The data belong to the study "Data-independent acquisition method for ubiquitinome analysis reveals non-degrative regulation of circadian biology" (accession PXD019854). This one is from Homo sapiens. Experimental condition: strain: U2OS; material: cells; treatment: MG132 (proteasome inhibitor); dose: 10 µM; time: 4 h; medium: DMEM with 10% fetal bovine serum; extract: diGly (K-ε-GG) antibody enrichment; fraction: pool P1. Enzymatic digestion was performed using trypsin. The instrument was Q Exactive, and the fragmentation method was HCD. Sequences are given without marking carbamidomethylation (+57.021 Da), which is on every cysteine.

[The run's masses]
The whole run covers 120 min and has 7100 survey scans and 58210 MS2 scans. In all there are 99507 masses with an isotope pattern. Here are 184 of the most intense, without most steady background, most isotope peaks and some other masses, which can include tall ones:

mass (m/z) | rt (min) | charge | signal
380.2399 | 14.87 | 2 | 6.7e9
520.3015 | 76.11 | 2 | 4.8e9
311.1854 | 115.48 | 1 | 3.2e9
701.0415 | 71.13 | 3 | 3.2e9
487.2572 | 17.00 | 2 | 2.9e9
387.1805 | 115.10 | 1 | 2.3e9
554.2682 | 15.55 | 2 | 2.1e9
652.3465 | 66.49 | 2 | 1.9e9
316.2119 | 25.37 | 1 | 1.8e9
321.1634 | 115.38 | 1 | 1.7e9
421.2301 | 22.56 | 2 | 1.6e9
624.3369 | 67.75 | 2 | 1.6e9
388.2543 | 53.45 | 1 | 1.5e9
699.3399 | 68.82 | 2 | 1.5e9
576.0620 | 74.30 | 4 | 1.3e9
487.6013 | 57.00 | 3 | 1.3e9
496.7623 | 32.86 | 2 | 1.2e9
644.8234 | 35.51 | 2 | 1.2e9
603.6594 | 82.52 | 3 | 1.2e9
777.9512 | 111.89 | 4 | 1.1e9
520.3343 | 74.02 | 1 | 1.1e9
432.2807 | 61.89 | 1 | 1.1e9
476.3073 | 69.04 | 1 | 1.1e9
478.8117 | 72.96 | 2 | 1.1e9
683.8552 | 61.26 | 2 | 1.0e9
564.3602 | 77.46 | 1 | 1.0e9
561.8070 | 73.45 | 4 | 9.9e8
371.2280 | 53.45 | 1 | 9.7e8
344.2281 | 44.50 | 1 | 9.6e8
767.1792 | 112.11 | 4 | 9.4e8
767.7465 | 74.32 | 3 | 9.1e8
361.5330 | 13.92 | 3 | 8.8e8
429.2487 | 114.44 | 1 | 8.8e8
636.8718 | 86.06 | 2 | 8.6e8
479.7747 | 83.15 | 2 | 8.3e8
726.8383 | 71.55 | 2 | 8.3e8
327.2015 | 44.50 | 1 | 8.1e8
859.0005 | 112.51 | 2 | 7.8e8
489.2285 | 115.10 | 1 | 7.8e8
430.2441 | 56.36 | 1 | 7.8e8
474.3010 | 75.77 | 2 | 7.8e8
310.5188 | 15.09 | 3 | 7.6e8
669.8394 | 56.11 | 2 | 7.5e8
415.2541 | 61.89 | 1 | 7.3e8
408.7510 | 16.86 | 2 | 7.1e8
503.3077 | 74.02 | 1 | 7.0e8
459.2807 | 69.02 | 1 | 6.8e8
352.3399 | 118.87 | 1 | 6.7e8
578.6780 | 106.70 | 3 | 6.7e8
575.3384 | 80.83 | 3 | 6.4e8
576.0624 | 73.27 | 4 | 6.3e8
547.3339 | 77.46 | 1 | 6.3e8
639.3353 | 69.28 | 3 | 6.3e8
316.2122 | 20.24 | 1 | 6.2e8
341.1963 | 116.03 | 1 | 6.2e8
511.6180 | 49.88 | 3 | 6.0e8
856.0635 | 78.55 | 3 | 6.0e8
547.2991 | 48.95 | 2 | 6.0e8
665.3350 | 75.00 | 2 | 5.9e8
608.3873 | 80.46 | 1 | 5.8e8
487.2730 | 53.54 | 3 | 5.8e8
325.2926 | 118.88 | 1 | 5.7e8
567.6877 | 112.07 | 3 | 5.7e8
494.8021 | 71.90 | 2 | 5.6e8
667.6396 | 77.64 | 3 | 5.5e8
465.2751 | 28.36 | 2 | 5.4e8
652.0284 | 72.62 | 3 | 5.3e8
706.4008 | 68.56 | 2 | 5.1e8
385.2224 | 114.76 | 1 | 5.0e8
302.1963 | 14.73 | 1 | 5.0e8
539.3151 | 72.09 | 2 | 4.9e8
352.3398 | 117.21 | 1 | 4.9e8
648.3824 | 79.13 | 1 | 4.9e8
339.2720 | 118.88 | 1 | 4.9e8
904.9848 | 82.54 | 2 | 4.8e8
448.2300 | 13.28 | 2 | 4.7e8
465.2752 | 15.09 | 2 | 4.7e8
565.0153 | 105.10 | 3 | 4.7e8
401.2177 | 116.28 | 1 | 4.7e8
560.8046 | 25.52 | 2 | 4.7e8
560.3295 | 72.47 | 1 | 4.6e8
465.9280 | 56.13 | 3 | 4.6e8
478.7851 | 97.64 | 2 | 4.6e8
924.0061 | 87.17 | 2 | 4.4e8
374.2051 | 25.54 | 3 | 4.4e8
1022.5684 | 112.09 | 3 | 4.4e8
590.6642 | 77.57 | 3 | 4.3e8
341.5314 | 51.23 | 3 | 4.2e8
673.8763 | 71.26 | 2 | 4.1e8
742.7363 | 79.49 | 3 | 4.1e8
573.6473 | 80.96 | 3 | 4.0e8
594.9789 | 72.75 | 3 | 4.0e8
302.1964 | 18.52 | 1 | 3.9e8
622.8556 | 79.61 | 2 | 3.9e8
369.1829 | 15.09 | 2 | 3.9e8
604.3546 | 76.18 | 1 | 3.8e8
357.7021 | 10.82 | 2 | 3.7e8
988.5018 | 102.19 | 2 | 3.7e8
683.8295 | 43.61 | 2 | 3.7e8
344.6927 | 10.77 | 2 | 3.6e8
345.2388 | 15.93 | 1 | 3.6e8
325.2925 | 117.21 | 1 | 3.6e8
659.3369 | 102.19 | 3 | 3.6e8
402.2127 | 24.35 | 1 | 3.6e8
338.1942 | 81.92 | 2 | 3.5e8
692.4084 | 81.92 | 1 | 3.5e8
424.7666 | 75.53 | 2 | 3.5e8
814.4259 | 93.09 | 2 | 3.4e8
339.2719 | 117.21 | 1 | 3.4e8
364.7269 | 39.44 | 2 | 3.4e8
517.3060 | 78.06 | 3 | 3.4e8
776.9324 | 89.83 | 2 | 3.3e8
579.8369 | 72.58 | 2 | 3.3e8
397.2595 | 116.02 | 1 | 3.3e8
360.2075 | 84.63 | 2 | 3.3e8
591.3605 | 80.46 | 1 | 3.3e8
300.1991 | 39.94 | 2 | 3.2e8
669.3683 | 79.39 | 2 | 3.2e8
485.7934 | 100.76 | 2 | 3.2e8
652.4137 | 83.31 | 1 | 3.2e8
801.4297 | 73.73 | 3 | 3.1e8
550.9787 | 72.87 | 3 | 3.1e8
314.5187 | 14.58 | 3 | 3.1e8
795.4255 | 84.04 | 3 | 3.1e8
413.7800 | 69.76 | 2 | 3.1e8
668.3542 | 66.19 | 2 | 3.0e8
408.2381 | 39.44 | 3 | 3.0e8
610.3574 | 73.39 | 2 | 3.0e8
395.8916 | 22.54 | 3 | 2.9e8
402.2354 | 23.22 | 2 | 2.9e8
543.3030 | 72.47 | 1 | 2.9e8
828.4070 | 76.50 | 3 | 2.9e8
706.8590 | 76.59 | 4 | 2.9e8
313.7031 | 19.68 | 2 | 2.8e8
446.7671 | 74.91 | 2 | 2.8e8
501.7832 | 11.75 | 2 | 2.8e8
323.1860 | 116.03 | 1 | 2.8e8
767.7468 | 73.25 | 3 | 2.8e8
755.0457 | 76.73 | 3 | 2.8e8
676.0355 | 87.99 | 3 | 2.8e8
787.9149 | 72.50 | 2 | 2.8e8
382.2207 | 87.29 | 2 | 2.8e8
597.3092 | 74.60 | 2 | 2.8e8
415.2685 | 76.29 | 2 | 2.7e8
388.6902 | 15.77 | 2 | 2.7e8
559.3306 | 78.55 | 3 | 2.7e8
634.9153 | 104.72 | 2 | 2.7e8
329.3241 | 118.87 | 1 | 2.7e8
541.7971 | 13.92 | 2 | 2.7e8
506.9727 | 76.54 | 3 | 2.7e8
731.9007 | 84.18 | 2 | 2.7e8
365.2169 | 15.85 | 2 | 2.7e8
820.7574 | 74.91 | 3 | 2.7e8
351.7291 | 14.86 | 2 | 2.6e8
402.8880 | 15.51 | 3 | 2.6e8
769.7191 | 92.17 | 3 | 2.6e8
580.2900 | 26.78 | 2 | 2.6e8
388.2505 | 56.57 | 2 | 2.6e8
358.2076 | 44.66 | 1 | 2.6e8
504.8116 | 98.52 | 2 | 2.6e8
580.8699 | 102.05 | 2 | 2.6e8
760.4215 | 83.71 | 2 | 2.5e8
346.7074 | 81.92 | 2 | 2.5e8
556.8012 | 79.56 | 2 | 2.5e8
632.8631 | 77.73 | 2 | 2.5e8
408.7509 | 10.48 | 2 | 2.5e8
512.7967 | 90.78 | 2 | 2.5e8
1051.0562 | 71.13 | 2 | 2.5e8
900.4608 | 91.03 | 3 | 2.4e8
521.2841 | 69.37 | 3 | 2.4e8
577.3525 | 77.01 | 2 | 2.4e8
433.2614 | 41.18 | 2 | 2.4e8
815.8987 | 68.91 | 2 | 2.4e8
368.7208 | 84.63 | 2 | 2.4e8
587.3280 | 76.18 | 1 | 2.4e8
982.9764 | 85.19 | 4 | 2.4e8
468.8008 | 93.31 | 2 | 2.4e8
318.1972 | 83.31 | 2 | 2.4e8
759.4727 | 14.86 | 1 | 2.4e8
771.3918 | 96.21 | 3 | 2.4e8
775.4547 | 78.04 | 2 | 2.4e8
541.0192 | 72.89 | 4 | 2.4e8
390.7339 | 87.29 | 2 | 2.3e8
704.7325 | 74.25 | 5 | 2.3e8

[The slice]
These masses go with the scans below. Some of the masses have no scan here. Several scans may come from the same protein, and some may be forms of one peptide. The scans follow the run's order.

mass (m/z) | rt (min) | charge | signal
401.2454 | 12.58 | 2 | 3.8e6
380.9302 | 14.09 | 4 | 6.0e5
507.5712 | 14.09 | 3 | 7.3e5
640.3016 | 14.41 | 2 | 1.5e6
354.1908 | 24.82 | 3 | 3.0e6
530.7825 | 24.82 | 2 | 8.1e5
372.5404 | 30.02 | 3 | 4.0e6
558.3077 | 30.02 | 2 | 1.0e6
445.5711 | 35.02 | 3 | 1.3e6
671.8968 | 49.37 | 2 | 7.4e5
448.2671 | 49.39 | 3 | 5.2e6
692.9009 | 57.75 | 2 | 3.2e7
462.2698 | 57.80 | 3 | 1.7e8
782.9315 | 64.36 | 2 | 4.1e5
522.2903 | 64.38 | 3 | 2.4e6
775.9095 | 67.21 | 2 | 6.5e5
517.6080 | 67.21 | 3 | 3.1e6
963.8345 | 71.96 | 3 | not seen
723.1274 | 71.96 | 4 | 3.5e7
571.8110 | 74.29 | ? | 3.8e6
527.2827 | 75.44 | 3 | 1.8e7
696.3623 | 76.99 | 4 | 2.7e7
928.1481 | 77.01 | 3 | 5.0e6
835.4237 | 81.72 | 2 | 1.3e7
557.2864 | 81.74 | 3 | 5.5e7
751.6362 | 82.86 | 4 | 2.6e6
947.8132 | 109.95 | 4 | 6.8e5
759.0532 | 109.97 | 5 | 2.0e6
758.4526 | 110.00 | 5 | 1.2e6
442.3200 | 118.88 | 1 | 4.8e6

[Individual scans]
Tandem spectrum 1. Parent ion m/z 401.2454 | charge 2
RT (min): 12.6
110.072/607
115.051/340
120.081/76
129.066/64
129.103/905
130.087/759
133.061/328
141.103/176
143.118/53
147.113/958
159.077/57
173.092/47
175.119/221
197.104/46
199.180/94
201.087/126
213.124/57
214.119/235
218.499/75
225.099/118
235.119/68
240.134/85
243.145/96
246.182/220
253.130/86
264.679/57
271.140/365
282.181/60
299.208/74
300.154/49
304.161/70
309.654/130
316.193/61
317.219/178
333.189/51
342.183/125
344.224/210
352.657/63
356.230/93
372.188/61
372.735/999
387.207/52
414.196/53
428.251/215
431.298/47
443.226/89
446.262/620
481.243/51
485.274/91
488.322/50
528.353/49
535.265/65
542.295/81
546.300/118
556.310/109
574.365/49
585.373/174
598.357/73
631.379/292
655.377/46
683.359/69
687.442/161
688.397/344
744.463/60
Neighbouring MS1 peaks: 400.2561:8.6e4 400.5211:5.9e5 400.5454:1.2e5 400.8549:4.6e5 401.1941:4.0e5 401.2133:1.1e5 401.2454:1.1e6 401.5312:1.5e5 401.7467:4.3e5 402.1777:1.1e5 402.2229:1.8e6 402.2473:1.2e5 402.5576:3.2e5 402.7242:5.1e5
Peak labels:
129.103: y1-H2O
130.087: y1-NH3
147.113: y1
246.182: y2
299.208: y3-H2O
300.154: internal EAV
317.219: y3
344.224: y6++
356.230: b3
428.251: y4-H2O
446.262: y4
485.274: b4
556.310: b5
655.377: b6
687.442: y6
First choice: NLKEAVK (0.90); alternatively GGKLAEVK (0.05)
Another sequence also explains some of the peaks.

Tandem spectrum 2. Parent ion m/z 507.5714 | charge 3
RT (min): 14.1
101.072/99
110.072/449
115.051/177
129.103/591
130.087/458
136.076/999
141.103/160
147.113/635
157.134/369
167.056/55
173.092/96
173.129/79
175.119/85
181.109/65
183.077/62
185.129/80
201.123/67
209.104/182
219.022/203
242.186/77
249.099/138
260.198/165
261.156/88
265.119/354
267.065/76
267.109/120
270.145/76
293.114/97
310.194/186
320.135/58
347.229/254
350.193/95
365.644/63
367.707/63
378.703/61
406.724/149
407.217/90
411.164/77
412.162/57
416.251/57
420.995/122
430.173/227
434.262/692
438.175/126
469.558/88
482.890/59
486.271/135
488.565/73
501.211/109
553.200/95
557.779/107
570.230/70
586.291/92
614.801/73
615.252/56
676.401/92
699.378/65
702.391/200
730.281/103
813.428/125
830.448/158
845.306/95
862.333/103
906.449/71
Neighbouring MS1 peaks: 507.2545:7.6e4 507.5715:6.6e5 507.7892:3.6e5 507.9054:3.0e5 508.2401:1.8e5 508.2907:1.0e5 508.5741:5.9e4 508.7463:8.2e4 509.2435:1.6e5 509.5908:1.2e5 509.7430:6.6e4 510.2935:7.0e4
Peak labels:
110.072: imm(H)
129.103: y1-H2O
130.087: y1-NH3
136.076: imm(Y)
147.113: y1
173.129: internal SL-CO
181.109: internal HA-CO
201.123: internal SL
209.104: internal HA
242.186: y2-H2O
249.099: internal EH-H2O
260.198: y2
265.119: a2
267.109: internal EH
293.114: b2
347.229: y3
365.644: b6++
412.162: b3-H2O
416.251: y4-H2O
430.173: b3
434.262: y4
438.175: internal HAND
501.211: b4
614.801: y10++
615.252: b5
676.401: y5
730.281: b6
845.306: b7
906.449: y7
First choice: YEHANDDK(gg)SSLK (0.99)

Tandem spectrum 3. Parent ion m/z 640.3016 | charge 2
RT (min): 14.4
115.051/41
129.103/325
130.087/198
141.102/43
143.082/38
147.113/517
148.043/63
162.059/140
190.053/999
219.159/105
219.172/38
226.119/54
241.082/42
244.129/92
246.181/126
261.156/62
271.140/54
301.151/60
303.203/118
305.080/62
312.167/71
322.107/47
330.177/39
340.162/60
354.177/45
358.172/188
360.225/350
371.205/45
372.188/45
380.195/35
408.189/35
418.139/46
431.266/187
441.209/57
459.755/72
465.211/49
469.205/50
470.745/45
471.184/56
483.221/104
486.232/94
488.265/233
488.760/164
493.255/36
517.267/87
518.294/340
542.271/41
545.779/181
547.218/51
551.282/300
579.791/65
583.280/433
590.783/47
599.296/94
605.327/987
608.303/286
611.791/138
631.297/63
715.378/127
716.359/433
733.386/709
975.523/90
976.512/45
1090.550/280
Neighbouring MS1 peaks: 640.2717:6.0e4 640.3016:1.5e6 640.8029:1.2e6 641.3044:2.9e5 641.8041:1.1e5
Peak labels:
115.051: internal GG
129.103: y1-H2O
130.087: y1-NH3
147.113: y1
162.059: a1
190.053: b1
241.082: b2-CH4SO
246.181: y2
303.203: y3
305.080: b2
330.177: internal DK(gg)-CO
358.172: internal DK(gg)
360.225: y4
371.205: internal K(gg)Q
431.266: y5
483.221: b3-CH4SO
486.232: internal DK(gg)Q
488.265: y9++
518.294: y6
545.779: y10++
547.218: b3
605.327: y7
608.303: prec-CH4SO++
631.297: prec-H2O++
715.378: y8-H2O
716.359: y8-NH3
733.386: y8
975.523: y9
1090.550: y10
First choice: (ac)-M(ox)DK(gg)QSSAGGVK (0.99)

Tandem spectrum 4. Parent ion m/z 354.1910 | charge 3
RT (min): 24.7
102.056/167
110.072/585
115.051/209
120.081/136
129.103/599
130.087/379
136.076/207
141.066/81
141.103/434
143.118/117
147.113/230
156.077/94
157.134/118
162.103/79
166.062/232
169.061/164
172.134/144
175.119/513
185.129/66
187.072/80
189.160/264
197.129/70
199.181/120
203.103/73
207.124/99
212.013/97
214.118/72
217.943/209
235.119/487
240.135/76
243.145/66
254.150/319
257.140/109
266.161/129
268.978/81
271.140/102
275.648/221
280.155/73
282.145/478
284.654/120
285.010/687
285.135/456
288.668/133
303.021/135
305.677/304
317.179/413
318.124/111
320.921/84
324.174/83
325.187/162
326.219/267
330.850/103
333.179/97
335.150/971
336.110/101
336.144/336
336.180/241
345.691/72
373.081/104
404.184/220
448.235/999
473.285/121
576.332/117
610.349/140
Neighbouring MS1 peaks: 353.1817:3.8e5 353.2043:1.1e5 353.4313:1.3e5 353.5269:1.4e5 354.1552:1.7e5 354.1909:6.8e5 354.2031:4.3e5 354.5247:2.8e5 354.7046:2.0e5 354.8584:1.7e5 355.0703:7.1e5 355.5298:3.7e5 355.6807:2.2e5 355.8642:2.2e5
Peak labels:
102.056: a1
169.061: b2-H2O
175.119: y1
187.072: b2
282.145: b3-H2O
318.124: y2-NH3
335.150: y2
345.691: y4++
448.235: y3
First choice: EGLAK(gg)ICR (0.99)

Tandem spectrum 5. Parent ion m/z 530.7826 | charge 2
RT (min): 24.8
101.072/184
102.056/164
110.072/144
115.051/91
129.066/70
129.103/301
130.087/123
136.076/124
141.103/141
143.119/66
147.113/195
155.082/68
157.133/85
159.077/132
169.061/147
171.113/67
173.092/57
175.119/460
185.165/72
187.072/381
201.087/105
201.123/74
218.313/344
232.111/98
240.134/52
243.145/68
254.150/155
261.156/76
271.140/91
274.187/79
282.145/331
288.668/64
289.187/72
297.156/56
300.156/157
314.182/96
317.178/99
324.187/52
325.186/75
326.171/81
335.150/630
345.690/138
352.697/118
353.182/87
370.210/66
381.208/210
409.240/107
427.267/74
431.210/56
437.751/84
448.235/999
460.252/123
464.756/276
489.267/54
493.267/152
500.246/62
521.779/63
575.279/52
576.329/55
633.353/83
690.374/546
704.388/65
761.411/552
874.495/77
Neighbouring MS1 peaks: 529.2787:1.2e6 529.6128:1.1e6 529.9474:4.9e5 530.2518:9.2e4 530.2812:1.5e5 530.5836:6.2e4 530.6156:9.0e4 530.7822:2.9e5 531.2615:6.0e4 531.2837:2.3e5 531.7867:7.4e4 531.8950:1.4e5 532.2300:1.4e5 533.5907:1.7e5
The same neutral mass as scan 4, at another charge and at about the same time. Recurring here: that scan's b2, y1, y2, y3 and y4++.
Peak labels:
102.056: a1
143.119: internal GL-CO
159.077: a2
169.061: b2-H2O
171.113: internal GL
175.119: y1
187.072: b2
282.145: b3-H2O
300.156: b3
314.182: internal AK(gg)
335.150: y2
345.690: y4++
353.182: b4-H2O
381.208: y5++
427.267: internal LAK(gg)
431.210: y3-NH3
437.751: y6++
448.235: y3
521.779: prec-H2O++
690.374: y4
761.411: y5
874.495: y6
First choice: EGLAK(gg)ICR (0.99)

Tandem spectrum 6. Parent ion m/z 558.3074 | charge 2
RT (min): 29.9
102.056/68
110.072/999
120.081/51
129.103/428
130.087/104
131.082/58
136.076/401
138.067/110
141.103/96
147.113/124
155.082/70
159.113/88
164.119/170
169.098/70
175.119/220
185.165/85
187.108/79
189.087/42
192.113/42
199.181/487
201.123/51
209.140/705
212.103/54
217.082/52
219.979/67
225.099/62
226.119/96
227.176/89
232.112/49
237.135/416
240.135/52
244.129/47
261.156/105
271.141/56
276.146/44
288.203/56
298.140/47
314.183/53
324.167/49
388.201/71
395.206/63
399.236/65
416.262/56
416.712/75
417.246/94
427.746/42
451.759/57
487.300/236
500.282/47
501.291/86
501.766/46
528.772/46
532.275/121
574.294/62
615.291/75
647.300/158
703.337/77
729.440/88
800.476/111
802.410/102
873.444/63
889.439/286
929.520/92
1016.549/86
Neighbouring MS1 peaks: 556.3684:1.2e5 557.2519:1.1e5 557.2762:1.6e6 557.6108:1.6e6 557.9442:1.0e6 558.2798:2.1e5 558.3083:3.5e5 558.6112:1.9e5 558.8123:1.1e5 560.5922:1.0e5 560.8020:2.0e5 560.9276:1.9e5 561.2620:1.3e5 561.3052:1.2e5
Peak labels:
102.056: imm(E)
175.119: y1
199.181: a2
227.176: b2
399.236: y3-H2O
417.246: y3
501.766: y7++
532.275: y4
647.300: y5
889.439: y6
First choice: LIK(gg)DDIER (0.98)

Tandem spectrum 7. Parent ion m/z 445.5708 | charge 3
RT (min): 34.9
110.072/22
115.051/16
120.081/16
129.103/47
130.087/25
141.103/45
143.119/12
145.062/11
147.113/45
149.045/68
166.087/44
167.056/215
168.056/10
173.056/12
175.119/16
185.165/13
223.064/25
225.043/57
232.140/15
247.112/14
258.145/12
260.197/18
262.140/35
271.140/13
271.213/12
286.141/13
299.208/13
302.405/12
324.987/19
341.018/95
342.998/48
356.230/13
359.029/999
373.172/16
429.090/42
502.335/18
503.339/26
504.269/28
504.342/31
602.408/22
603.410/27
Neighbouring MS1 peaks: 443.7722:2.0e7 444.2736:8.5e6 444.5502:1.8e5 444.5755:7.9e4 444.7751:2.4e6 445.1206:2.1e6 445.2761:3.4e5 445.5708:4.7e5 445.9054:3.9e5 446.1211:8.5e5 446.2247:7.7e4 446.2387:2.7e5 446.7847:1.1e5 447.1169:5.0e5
Peak labels:
129.103: y1-H2O
130.087: y1-NH3
147.113: y1
247.112: b2
262.140: y2
373.172: y3-H2O
504.269: y4
First choice: VM(ox)AGTLK(gg)LEDK (0.90)

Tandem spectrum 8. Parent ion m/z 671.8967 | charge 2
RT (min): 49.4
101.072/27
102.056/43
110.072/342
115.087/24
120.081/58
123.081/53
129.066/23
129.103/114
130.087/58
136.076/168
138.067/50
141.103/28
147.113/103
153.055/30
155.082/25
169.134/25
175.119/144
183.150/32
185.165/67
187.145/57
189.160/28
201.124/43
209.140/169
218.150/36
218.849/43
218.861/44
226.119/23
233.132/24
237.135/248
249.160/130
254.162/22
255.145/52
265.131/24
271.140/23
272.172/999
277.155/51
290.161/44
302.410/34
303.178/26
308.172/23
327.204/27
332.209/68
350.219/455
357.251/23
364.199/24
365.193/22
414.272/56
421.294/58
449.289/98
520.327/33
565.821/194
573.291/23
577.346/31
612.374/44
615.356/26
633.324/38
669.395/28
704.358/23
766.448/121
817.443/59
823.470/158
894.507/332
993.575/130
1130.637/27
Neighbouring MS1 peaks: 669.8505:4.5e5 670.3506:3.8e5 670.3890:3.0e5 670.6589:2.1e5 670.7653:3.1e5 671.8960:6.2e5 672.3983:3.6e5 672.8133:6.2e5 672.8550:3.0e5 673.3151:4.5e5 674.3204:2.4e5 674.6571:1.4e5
Peak labels:
101.072: internal AG-CO
110.072: imm(H)
129.066: internal AG
129.103: y1-H2O
130.087: y1-NH3
147.113: y1
155.082: internal GP
185.165: a2
209.140: internal VH-CO
226.119: internal AGP
237.135: internal VH
308.172: internal HVA
332.209: b3-H2O
350.219: b3
357.251: y3
365.193: internal HVAG
414.272: y4
421.294: a4
449.289: b4
520.327: b5
565.821: y12++
577.346: b6
612.374: y6
615.356: y13++
669.395: y7
766.448: y8
823.470: y9
894.507: y10
993.575: y11
1130.637: y12
First choice: LVHVAGPGPTGPIK (0.99)

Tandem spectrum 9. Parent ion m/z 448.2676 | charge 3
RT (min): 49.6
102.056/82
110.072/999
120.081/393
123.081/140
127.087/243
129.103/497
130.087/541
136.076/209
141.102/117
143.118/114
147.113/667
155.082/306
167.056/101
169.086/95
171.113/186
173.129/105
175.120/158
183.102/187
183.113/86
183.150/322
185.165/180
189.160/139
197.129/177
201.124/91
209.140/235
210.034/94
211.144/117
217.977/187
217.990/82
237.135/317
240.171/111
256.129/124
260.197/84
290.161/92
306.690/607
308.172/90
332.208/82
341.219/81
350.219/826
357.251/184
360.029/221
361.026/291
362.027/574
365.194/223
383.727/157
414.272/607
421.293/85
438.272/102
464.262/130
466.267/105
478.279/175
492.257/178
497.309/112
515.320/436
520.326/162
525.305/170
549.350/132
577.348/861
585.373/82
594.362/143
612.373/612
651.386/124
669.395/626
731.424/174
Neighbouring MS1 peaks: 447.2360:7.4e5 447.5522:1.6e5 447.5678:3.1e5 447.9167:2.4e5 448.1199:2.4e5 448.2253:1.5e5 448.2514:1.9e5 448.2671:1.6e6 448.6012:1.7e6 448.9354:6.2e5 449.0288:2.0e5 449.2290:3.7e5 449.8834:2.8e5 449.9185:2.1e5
The same neutral mass as scan 8, at another charge and at about the same time. Recurring here: that scan's b3, b5, b6, y1, y3, y4, y6 and y7.
Peak labels:
110.072: imm(H)
127.087: internal GP-CO
129.103: y1-H2O
130.087: y1-NH3
143.118: internal VA-CO
147.113: y1
155.082: internal GP
171.113: internal VA
183.150: internal PI-CO
185.165: a2
209.140: internal VH-CO
211.144: internal PI
237.135: internal VH
256.129: internal GPT
260.197: y2
306.690: y6++
308.172: internal HVA
332.208: b3-H2O
350.219: b3
357.251: y3
365.194: internal HVAG
383.727: y8++
414.272: y4
466.267: internal PTGPI
497.309: y5-H2O
515.320: y5
520.326: b5
549.350: a6
577.348: b6
594.362: y6-H2O
612.373: y6
651.386: y7-H2O
669.395: y7
731.424: b8
First choice: LVHVAGPGPTGPIK (0.99)

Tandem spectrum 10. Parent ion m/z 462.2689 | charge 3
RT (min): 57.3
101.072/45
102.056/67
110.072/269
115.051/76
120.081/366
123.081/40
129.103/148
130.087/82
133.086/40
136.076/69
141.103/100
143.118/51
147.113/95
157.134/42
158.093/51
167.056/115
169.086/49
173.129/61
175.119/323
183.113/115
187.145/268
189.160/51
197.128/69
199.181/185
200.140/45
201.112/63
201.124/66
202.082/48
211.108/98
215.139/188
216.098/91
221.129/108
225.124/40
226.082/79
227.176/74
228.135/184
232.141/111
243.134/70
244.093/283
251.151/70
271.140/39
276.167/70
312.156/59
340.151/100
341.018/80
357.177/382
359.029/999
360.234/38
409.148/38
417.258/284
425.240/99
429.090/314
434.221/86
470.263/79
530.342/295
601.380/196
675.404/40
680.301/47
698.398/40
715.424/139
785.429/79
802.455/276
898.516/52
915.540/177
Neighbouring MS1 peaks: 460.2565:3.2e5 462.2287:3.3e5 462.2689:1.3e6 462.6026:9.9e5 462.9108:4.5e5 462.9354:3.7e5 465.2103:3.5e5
Peak labels:
102.056: imm(E)
158.093: y1-NH3
175.119: y1
200.140: a2
211.108: b2-NH3
228.135: b2
340.151: b3-NH3
357.177: b3
417.258: y2
470.263: b4
530.342: y3
601.380: y4
698.398: y5-NH3
715.424: y5
785.429: y6-NH3
802.455: y6
898.516: y7-NH3
915.540: y7
First choice: INEILSNALK(gg)R (0.99)

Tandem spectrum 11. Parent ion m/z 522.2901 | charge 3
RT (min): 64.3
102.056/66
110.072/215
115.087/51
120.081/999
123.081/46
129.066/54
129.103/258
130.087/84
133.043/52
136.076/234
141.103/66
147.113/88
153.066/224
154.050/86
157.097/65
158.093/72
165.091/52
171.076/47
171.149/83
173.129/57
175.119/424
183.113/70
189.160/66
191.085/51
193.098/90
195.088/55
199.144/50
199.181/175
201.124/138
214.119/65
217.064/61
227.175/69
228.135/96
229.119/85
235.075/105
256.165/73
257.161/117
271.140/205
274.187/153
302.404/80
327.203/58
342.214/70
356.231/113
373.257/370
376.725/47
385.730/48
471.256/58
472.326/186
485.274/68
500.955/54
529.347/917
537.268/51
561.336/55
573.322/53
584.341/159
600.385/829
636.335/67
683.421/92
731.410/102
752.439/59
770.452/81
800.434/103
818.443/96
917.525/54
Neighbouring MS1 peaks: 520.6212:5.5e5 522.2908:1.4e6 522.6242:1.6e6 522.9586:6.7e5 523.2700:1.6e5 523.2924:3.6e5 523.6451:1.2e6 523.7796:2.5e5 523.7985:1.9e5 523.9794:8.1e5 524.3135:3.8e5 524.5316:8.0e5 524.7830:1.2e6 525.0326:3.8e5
Peak labels:
102.056: imm(E)
120.081: imm(F)
129.066: internal AG
129.103: internal GV-CO
157.097: internal GV
158.093: y1-NH3
171.149: internal VV-CO
175.119: y1
199.144: internal VV
201.124: internal EV-CO
217.064: internal SM(ox)-H2O
228.135: internal AGV
229.119: internal EV
235.075: internal SM(ox)
256.165: internal GVV
257.161: y2-NH3
274.187: y2
327.203: internal AGVV
356.231: b2
373.257: y3
471.256: internal K(gg)EV
472.326: y4
485.274: b3
500.955: prec-CH4SO+++
529.347: y5
584.341: b4
600.385: y6
683.421: y7-CH4SO
731.410: b5
770.452: y8-CH4SO
800.434: b6-H2O
818.443: b6
917.525: y9-CH4SO
First choice: LK(gg)EVFSM(ox)AGVVVR (0.99)

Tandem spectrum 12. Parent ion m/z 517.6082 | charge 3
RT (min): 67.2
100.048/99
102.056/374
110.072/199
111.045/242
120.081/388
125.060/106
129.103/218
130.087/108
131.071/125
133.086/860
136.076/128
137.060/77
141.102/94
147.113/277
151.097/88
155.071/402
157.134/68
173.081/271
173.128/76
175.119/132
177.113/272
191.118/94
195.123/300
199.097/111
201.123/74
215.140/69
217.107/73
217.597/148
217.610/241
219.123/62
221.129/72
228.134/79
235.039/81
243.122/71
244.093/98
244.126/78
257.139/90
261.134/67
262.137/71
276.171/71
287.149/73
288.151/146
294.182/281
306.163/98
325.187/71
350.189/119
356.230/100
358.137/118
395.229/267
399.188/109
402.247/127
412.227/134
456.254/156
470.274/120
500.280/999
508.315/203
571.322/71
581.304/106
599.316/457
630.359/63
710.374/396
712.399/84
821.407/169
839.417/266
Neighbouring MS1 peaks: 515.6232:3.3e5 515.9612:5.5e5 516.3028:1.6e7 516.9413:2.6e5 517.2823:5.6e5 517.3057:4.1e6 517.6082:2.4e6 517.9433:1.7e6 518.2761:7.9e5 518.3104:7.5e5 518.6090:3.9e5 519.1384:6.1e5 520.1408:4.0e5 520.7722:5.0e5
Peak labels:
102.056: imm(E)
120.081: imm(F)
129.103: y1-H2O
130.087: y1-NH3
147.113: y1
276.171: y2-H2O
294.182: y2
356.230: b2
395.229: y3
470.274: b3
508.315: y4
571.322: a4
581.304: b4-H2O
599.316: b4
710.374: y6
712.399: b5
821.407: y7-H2O
839.417: y7
First choice: K(gg)LNELESDLTFK (0.99)

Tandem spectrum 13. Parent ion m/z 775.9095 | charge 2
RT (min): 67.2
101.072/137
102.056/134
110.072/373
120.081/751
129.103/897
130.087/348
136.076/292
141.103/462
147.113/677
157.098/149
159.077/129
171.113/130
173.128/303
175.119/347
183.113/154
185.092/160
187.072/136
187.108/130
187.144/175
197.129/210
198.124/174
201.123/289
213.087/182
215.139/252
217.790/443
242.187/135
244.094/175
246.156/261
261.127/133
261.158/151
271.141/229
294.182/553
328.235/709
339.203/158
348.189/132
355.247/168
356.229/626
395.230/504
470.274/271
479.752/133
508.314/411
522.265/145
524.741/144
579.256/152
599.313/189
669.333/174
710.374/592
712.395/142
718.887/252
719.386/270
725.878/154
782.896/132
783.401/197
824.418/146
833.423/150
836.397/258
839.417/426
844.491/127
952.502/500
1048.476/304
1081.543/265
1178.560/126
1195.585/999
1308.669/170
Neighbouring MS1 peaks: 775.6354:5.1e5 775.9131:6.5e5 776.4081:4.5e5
Same neutral mass as scan 12, at another charge and at about the same time. The peaks in common include scan 12's b4, b5, y1, y2, y3, y4, y6 and y7.
Peak labels:
102.056: imm(E)
120.081: imm(F)
129.103: y1-H2O
130.087: y1-NH3
147.113: y1
187.144: internal LT-CO
197.129: internal LT-H2O
215.139: internal LT
244.094: internal NE
294.182: y2
328.235: a2
339.203: b2-NH3
356.229: b2
395.230: y3
470.274: b3
508.314: y4
599.313: b4
710.374: y6
712.395: b5
824.418: b6-NH3
839.417: y7
952.502: y8
1081.543: y9
1178.560: y10-NH3
1195.585: y10
1308.669: y11
First choice: K(gg)LNELESDLTFK (0.99)

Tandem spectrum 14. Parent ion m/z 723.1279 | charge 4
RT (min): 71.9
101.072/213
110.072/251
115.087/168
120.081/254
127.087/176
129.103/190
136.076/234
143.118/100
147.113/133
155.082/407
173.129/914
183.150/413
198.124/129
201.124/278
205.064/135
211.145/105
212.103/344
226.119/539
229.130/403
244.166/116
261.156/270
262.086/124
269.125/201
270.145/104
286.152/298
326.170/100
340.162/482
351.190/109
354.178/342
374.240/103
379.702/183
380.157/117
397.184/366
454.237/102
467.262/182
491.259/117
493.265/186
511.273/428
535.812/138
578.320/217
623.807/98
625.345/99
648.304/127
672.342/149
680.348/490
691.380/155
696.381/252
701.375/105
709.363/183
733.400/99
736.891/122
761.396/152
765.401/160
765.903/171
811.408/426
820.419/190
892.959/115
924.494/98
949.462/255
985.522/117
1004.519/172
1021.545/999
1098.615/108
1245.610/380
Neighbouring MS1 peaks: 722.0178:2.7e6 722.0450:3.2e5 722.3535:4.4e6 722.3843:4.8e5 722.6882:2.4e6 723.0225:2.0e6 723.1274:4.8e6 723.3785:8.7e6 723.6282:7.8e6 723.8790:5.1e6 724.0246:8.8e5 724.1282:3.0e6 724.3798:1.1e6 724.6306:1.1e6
Peak labels:
101.072: imm(Q)
110.072: imm(H)
127.087: internal GP-CO
129.103: y1-H2O
147.113: y1
155.082: internal GP
183.150: internal LP-CO
198.124: a2
205.064: internal GM(ox)
211.145: internal LP
212.103: internal GPG
226.119: b2
261.156: y2
262.086: internal GM(ox)G
269.125: internal GPGG
326.170: internal PID
340.162: internal PGGQ
351.190: b6++
354.178: b3
374.240: y3
379.702: b7++
454.237: y13+++
467.262: b4
493.265: b10++
511.273: y9++
578.320: b12++
625.345: y5
672.342: y13-NH3++
680.348: b14++
696.381: y6
701.375: b6
709.363: y14++
736.891: b15++
765.401: b16++
765.903: y15++
811.408: y7
924.494: y8
985.522: b10
1004.519: y9-NH3
1021.545: y9
1098.615: b11
First choice: PQQLPHGLGGIGM(ox)GLGPGGQPIDANHLNK (0.99)

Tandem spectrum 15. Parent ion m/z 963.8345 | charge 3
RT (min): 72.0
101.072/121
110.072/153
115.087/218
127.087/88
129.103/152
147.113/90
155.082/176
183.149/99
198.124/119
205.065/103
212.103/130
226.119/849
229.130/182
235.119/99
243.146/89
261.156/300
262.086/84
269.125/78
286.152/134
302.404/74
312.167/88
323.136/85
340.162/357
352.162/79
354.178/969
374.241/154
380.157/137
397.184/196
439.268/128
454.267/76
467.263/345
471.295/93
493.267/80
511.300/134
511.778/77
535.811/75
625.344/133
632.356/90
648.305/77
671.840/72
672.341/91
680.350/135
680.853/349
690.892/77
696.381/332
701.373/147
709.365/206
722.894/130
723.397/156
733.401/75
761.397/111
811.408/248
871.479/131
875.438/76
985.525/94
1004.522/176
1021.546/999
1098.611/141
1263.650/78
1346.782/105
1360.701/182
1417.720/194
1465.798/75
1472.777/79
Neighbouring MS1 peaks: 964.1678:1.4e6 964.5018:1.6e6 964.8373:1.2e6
Same neutral mass as scan 14, in a different charge state and at about the same time. Recurring here: scan 14's y1, y2, y3, y5, y6, y7, y9 and y14++.
Peak labels:
101.072: imm(Q)
110.072: imm(H)
127.087: internal GP-CO
129.103: y1-H2O
147.113: y1
155.082: internal GP
198.124: a2
205.065: internal GM(ox)
212.103: internal GPG
226.119: b2
235.119: internal PH
243.146: y2-H2O
261.156: y2
262.086: internal GM(ox)G
269.125: internal GPGG
340.162: internal PGGQ
354.178: b3
374.241: y3
439.268: a4
467.263: b4
493.267: b10++
511.300: y4
625.344: y5
671.840: b14-NH3++
672.341: y13-NH3++
680.350: b14++
680.853: y13++
696.381: y6
701.373: b6
709.365: y14++
811.408: y7
871.479: b8
985.525: b10
1004.522: y9-NH3
1021.546: y9
1098.611: b11
1263.650: y12
1360.701: y13
1417.720: y14
1465.798: b16-CH4SO
1472.777: b15
First choice: PQQLPHGLGGIGM(ox)GLGPGGQPIDANHLNK (0.99)

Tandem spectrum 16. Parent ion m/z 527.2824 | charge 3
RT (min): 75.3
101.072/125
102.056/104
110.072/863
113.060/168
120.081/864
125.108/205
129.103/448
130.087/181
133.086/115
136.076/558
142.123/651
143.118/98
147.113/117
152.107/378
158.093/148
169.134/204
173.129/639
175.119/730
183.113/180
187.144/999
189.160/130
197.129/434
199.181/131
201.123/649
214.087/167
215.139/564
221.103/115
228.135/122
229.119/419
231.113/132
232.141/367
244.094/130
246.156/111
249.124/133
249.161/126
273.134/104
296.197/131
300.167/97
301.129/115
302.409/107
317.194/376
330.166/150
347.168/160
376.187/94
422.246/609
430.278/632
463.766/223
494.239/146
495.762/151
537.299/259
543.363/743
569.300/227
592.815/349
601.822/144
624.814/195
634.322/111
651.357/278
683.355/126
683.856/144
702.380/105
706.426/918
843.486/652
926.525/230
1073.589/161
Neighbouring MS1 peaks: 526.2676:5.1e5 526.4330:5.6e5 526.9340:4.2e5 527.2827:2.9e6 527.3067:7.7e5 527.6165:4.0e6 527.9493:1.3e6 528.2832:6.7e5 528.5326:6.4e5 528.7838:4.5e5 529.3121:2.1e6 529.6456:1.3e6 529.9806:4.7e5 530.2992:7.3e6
Peak labels:
102.056: imm(E)
110.072: imm(H)
120.081: imm(F)
136.076: imm(Y)
158.093: y1-NH3
173.129: internal TV-CO
175.119: y1
183.113: internal TV-H2O
187.144: a2
197.129: b2-H2O
201.123: internal TV
215.139: b2
229.119: internal VE
246.156: y2
273.134: internal HY-CO
296.197: b3-H2O
300.167: y3-NH3
301.129: internal HY
317.194: y3
330.166: internal TVE
376.187: internal VEF
422.246: y7++
430.278: y4
463.766: y8-CH4SO++
495.762: y8++
537.299: y9-CH4SO++
543.363: y5
569.300: y9++
624.814: y10-H2O++
651.357: y11-CH4SO++
683.355: y11++
683.856: y11++ isotope
706.426: y6
843.486: y7
926.525: y8-CH4SO
1073.589: y9-CH4SO
First choice: LTVEFM(ox)HYIIAAR (0.99)

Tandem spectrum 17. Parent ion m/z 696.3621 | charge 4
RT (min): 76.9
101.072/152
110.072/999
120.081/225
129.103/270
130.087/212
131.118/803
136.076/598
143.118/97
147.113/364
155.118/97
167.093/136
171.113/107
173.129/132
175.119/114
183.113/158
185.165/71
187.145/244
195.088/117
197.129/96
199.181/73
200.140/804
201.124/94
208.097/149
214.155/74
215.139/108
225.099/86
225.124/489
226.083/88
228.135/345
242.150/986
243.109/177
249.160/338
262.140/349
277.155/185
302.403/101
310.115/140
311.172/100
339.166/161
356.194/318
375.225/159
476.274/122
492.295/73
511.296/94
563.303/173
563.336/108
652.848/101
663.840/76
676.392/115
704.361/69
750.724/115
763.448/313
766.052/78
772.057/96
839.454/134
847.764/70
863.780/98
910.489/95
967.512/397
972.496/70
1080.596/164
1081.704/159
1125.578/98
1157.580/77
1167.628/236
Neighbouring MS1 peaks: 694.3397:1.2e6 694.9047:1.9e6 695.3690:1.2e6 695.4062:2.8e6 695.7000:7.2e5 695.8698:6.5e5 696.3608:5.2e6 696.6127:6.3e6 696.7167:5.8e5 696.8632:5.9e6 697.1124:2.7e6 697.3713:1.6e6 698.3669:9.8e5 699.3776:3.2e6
Peak labels:
101.072: imm(Q)
110.072: imm(H)
129.103: y1-H2O
130.087: y1-NH3
136.076: imm(Y)
143.118: internal IG-CO
147.113: y1
167.093: internal GH-CO
171.113: internal IG
173.129: internal SL-CO
183.113: internal SL-H2O
187.145: internal TL-CO
195.088: internal GH
197.129: internal TL-H2O
200.140: internal NI-CO
201.124: internal SL
214.155: a2
215.139: internal TL
225.099: internal HS
225.124: b2-NH3
228.135: internal NI
242.150: b2
243.109: internal QN
249.160: internal YI-CO
262.140: y2
277.155: internal YI
339.166: b3-NH3
356.194: b3
375.225: y3
476.274: y4
563.303: y5
652.848: y12++
676.392: y6
772.057: y22+++
839.454: y7
847.764: y24+++
910.489: y8
967.512: y9
972.496: b19++
1080.596: y10
1125.578: y22-CH4SO++
1157.580: y22++
1167.628: y11
First choice: IQNIGEQGHM(ox)ALLGHSLGAYISTLDK (0.99)

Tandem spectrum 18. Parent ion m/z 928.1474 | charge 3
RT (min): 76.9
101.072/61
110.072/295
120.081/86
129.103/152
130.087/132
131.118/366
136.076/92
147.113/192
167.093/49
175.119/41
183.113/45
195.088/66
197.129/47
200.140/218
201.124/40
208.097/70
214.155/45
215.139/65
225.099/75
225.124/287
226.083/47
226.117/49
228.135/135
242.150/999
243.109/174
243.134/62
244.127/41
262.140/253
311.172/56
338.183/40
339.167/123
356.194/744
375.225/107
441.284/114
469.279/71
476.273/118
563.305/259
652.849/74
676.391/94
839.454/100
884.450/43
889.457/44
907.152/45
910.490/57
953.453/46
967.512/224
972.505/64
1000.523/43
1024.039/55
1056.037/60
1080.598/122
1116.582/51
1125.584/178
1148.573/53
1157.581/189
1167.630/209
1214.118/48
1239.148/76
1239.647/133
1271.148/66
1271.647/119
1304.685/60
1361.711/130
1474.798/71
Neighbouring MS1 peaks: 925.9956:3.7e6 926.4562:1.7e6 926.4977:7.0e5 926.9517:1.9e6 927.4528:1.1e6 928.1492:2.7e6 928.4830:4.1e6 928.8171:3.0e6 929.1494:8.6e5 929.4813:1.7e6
Same neutral mass as scan 17, in a different charge state and at about the same time. Recurring here: that scan's y6, y7, y8, y9, y10, y11, y12++ and y22++.
Peak labels:
101.072: imm(Q)
110.072: imm(H)
129.103: y1-H2O
130.087: y1-NH3
136.076: imm(Y)
147.113: y1
167.093: internal GH-CO
183.113: internal SL-H2O
195.088: internal GH
197.129: internal TL-H2O
200.140: internal NI-CO
201.124: internal SL
214.155: a2
215.139: internal TL
225.099: internal HS
225.124: b2-NH3
228.135: internal NI
242.150: b2
243.109: internal QN
244.127: y2-H2O
262.140: y2
338.183: b3-H2O
339.167: b3-NH3
356.194: b3
375.225: y3
441.284: a4
469.279: b4
476.273: y4
563.305: y5
652.849: y12++
676.391: y6
839.454: y7
910.490: y8
967.512: y9
1000.523: y19++
1056.037: y20-NH3++
1080.598: y10
1125.584: y22-CH4SO++
1148.573: y22-H2O++
1157.581: y22++
1167.630: y11
1214.118: y23++
1239.148: y24-CH4SO++
1239.647: y24-CH4SO++ isotope
1271.148: y24++
1271.647: y24++ isotope
1304.685: y12
1361.711: y13
1474.798: y14
First choice: IQNIGEQGHM(ox)ALLGHSLGAYISTLDK (0.99)

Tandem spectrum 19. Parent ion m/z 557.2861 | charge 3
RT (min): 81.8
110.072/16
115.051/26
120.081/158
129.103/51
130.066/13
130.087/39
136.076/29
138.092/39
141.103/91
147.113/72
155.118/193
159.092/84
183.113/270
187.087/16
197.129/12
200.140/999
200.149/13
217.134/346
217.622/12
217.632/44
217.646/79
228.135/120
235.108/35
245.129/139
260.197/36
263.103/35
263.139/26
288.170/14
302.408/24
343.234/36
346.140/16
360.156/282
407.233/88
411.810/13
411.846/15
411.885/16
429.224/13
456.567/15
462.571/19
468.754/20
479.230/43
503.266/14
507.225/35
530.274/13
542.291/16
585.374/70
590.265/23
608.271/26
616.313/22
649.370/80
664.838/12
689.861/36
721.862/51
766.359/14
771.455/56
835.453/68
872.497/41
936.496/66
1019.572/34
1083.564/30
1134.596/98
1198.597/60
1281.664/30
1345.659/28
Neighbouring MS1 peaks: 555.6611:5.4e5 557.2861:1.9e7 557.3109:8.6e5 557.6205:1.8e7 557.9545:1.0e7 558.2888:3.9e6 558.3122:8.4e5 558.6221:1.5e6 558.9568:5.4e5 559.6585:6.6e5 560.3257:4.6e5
Peak labels:
120.081: imm(F)
129.103: y1-H2O
130.087: y1-NH3
147.113: y1
159.092: imm(W)
200.140: a2
217.134: internal PF-CO
228.135: b2
235.108: internal FD-CO
245.129: internal PF
260.197: y2
263.103: internal FD
343.234: y3-CH4SO
360.156: internal PFD
407.233: y3
429.224: internal WK(gg)
468.754: y6++
503.266: internal K(gg)M(ox)L
507.225: internal PFDF
530.274: internal TWK(gg)
542.291: y7++
585.374: y4-CH4SO
608.271: internal PFDFT
649.370: y4
689.861: y10-CH4SO++
721.862: y10++
771.455: y5-CH4SO
835.453: y5
872.497: y6-CH4SO
936.496: y6
1019.572: y7-CH4SO
1083.564: y7
1134.596: y8-CH4SO
1198.597: y8
1281.664: y9-CH4SO
1345.659: y9
First choice: NLPFDFTWK(gg)M(ox)LK (0.99)

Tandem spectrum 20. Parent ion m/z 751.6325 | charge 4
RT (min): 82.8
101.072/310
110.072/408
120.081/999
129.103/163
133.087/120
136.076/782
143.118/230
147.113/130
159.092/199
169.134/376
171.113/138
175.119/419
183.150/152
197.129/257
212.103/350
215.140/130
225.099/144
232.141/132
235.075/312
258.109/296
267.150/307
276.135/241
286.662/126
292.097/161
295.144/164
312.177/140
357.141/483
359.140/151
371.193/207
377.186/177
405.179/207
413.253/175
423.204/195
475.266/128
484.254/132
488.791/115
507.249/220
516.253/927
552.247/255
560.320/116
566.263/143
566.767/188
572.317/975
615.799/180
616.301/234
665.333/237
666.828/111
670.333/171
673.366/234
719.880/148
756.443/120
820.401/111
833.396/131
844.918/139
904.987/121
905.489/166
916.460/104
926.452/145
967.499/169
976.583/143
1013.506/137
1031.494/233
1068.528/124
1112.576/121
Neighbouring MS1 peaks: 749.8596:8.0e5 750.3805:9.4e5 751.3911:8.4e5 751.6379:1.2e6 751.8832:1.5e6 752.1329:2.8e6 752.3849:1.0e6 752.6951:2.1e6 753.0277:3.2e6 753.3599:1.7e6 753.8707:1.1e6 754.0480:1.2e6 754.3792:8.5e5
Peak labels:
101.072: imm(Q)
120.081: imm(F)
175.119: y1
232.141: y2
267.150: a2
286.662: y6++
295.144: b2
357.141: internal PGSD
359.140: internal PNM(ox)
371.193: internal QEL
405.179: internal FQE
413.253: internal K(gg)AV
423.204: b3
475.266: y5
484.254: y10-CH4SO++
507.249: y10-H2O++
516.253: y10++
552.247: b4
560.320: internal VFK(gg)A
572.317: y6
665.333: b5
673.366: y7
756.443: internal PVFK(gg)AV
820.401: y8
967.499: y10-CH4SO
1031.494: y10
1112.576: y21-H2O++
First choice: FFQELPGSDPVFK(gg)AVPVPNM(ox)TPSGVGR (0.90)

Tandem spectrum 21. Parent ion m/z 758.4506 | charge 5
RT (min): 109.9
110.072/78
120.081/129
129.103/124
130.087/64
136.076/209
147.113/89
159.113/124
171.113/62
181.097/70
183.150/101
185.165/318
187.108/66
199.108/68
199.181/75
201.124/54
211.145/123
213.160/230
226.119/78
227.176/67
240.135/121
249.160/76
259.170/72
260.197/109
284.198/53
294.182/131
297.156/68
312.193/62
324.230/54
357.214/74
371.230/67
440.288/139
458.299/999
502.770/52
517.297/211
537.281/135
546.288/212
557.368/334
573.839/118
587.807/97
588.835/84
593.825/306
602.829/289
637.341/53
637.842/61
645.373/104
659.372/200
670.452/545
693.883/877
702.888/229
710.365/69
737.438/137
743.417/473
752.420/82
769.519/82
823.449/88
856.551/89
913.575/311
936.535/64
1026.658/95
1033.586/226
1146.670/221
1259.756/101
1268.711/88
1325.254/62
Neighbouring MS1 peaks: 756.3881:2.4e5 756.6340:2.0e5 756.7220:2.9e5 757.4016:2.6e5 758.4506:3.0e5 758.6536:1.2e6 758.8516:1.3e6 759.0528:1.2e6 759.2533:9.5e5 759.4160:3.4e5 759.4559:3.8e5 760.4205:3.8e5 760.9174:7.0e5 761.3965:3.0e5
Peak labels:
110.072: imm(H)
120.081: imm(F)
129.103: y1-H2O
130.087: y1-NH3
136.076: imm(Y)
147.113: y1
159.113: internal SV-CO
171.113: internal LG
181.097: internal PT-H2O
183.150: internal PL-CO
185.165: a2
187.108: internal SV
199.108: internal PT
199.181: internal LI-CO
201.124: internal LS
211.145: internal PL
213.160: b2
227.176: internal LI
260.197: y2
284.198: internal LLG
294.182: internal PTI-H2O
297.156: internal PAQ
312.193: internal PTI
324.230: internal PLL
357.214: internal LGSV
371.230: internal LLGS
440.288: y4-H2O
458.299: y4
502.770: b9++
537.281: b10-H2O++
546.288: b10++
557.368: y5
593.825: b11-H2O++
602.829: b11++
659.372: b12++
670.452: y6
693.883: b13-H2O++
702.888: b13++
737.438: internal PLLIYH
743.417: b14-H2O++
752.420: b14++
769.519: y7
856.551: y8
913.575: y9
1026.658: y10
1268.711: b23++
1325.254: b24++
First choice: IVFAGHEHLSLISVPLLIYHPAQILLGSVLVPTIK (0.99)

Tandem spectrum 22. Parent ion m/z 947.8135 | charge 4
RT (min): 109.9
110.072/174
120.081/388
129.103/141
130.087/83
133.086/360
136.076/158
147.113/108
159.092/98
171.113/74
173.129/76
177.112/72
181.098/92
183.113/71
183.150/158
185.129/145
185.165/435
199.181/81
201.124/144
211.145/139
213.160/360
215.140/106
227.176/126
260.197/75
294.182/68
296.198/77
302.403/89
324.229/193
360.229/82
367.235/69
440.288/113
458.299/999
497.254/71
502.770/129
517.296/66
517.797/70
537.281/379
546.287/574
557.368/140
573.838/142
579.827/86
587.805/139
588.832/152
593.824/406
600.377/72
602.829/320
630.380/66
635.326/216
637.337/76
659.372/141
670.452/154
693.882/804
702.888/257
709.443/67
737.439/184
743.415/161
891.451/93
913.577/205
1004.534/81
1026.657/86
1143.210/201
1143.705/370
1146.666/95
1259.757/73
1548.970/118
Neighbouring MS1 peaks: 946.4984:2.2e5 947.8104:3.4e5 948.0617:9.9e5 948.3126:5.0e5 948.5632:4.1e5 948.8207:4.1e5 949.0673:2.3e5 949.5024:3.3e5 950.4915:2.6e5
Same neutral mass as scan 21, at another charge and at about the same time. The peaks in common include that scan's b13++, y1, y2, y4, y5, y6, y9 and y10.
Peak labels:
110.072: imm(H)
120.081: imm(F)
129.103: y1-H2O
130.087: y1-NH3
136.076: imm(Y)
147.113: y1
171.113: internal LG
173.129: internal LS-CO
183.113: internal LS-H2O
183.150: internal PL-CO
185.165: a2
199.181: internal LI-CO
201.124: internal LS
211.145: internal PL
213.160: b2
215.140: internal TI
227.176: internal LI
260.197: y2
324.229: internal PLL
360.229: b3
440.288: y4-H2O
458.299: y4
502.770: b9++
537.281: b10-H2O++
546.287: b10++
557.368: y5
593.824: b11-H2O++
600.377: internal PLLIY
602.829: b11++
659.372: b12++
670.452: y6
693.882: b13-H2O++
702.888: b13++
737.439: internal PLLIYH
743.415: b14-H2O++
891.451: b8
913.577: y9
1004.534: b9
1026.657: y10
1143.210: y21++
1143.705: y21++ isotope
1548.970: y15
First choice: IVFAGHEHLSLISVPLLIYHPAQILLGSVLVPTIK (0.99)

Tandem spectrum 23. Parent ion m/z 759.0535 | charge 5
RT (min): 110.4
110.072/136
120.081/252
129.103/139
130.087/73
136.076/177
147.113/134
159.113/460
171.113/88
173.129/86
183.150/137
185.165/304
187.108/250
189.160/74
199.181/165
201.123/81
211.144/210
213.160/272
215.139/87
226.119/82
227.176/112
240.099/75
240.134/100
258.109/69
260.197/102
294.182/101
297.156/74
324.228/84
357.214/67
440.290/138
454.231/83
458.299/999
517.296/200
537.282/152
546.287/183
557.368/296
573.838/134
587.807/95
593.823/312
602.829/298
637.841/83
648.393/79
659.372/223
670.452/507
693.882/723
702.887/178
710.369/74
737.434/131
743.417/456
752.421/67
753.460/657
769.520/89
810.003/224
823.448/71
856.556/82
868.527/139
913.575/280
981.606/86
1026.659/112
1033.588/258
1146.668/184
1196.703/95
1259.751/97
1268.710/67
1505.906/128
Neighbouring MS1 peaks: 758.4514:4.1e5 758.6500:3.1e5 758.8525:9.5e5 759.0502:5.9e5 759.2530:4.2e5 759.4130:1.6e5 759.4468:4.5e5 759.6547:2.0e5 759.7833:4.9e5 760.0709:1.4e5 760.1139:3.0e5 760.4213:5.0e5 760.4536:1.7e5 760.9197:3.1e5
Peak labels:
110.072: imm(H)
120.081: imm(F)
129.103: y1-H2O
130.087: y1-NH3
136.076: imm(Y)
147.113: y1
159.113: internal SV-CO
171.113: internal LG
173.129: internal LS-CO
183.150: internal PL-CO
185.165: a2
187.108: internal SV
199.181: internal LI-CO
201.123: internal LS
211.144: internal PL
213.160: b2
215.139: internal TI
227.176: internal LI
260.197: y2
297.156: internal PAQ
324.228: internal PLL
357.214: internal LGSV
440.290: y4-H2O
458.299: y4
537.282: b10-H2O++
546.287: b10++
557.368: y5
593.823: b11-H2O++
602.829: b11++
659.372: b12++
670.452: y6
693.882: b13-H2O++
702.887: b13++
737.434: internal PLLIYH
743.417: b14-H2O++
752.421: b14++
769.520: y7
856.556: y8
913.575: y9
1026.659: y10
1268.710: b23++
First choice: IVFAGHEHLSLISVPLLIYHPAQILLGSVLVPTIK with an M+3 precursor (0.99)

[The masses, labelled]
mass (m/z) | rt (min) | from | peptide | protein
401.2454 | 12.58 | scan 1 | NLKEAVK | PDXDC1 (or a close relative)
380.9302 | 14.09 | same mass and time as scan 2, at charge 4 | YEHANDDK(gg)SSLK | PDXDC1
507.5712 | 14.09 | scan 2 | YEHANDDK(gg)SSLK | PDXDC1
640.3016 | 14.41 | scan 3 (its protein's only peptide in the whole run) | (ac)-M(ox)DK(gg)QSSAGGVK | SPANXA1 (or a close relative) (rests on one peptide)
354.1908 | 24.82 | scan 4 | EGLAK(gg)ICR | PDXDC1 (or a close relative)
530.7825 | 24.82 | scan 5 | EGLAK(gg)ICR | PDXDC1 (or a close relative)
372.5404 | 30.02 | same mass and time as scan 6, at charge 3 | LIK(gg)DDIER | PDXDC1 (or a close relative)
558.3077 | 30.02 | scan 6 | LIK(gg)DDIER | PDXDC1 (or a close relative)
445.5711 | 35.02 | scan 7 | VM(ox)AGTLK(gg)LEDK | PES1
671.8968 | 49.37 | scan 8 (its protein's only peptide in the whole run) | LVHVAGPGPTGPIK | STK11IP (rests on one peptide)
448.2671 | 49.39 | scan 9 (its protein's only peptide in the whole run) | LVHVAGPGPTGPIK | STK11IP (rests on one peptide)
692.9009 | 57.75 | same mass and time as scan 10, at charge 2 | INEILSNALK(gg)R | HNRNPM
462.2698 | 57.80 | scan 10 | INEILSNALK(gg)R | HNRNPM
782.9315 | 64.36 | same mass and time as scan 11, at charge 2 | LK(gg)EVFSM(ox)AGVVVR | HNRNPM
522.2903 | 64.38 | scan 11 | LK(gg)EVFSM(ox)AGVVVR | HNRNPM
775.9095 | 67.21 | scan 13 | K(gg)LNELESDLTFK | PDXDC1
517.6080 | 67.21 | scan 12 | K(gg)LNELESDLTFK | PDXDC1
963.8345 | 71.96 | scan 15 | PQQLPHGLGGIGM(ox)GLGPGGQPIDANHLNK | HNRNPM
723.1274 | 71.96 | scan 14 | PQQLPHGLGGIGM(ox)GLGPGGQPIDANHLNK | HNRNPM
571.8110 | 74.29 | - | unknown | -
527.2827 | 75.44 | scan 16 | LTVEFM(ox)HYIIAAR | PES1
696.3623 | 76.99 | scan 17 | IQNIGEQGHM(ox)ALLGHSLGAYISTLDK | PDXDC1
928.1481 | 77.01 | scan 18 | IQNIGEQGHM(ox)ALLGHSLGAYISTLDK | PDXDC1
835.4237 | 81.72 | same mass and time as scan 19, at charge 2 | NLPFDFTWK(gg)M(ox)LK | HNRNPM
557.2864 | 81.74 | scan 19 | NLPFDFTWK(gg)M(ox)LK | HNRNPM
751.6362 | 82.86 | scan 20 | FFQELPGSDPVFK(gg)AVPVPNM(ox)TPSGVGR | PDXDC1
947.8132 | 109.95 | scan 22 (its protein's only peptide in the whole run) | IVFAGHEHLSLISVPLLIYHPAQILLGSVLVPTIK | SLC10A7 (rests on one peptide)
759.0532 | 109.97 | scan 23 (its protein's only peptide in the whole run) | IVFAGHEHLSLISVPLLIYHPAQILLGSVLVPTIK with an M+3 precursor | SLC10A7 (rests on one peptide)
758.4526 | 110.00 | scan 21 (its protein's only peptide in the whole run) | IVFAGHEHLSLISVPLLIYHPAQILLGSVLVPTIK | SLC10A7 (rests on one peptide)
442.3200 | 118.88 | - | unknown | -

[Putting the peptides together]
- Scans 1, 2, 4, 5, 6, 12, 13, 17, 18 and 20: 7 peptides of Pyridoxal-dependent decarboxylase domain-containing protein 1 (PDXDC1, Q6P996). These scans cover residues 19-25, 82-107, 144-151, 224-231, 394-420, 525-536 and 551-562 of its 788 residues. 3 of the peptides could also come from a close relative.
- Scans 7 and 16: 2 peptides of Pescadillo homolog (PES1, O00541). These scans cover residues 164-176 and 511-521 of its 588 residues.
- Scans 10, 11, 14, 15 and 19: 4 peptides of Heterogeneous nuclear ribonucleoprotein M (HNRNPM, P52272). These scans cover residues 220-232, 294-322, 372-382 and 659-670 of its 730 residues.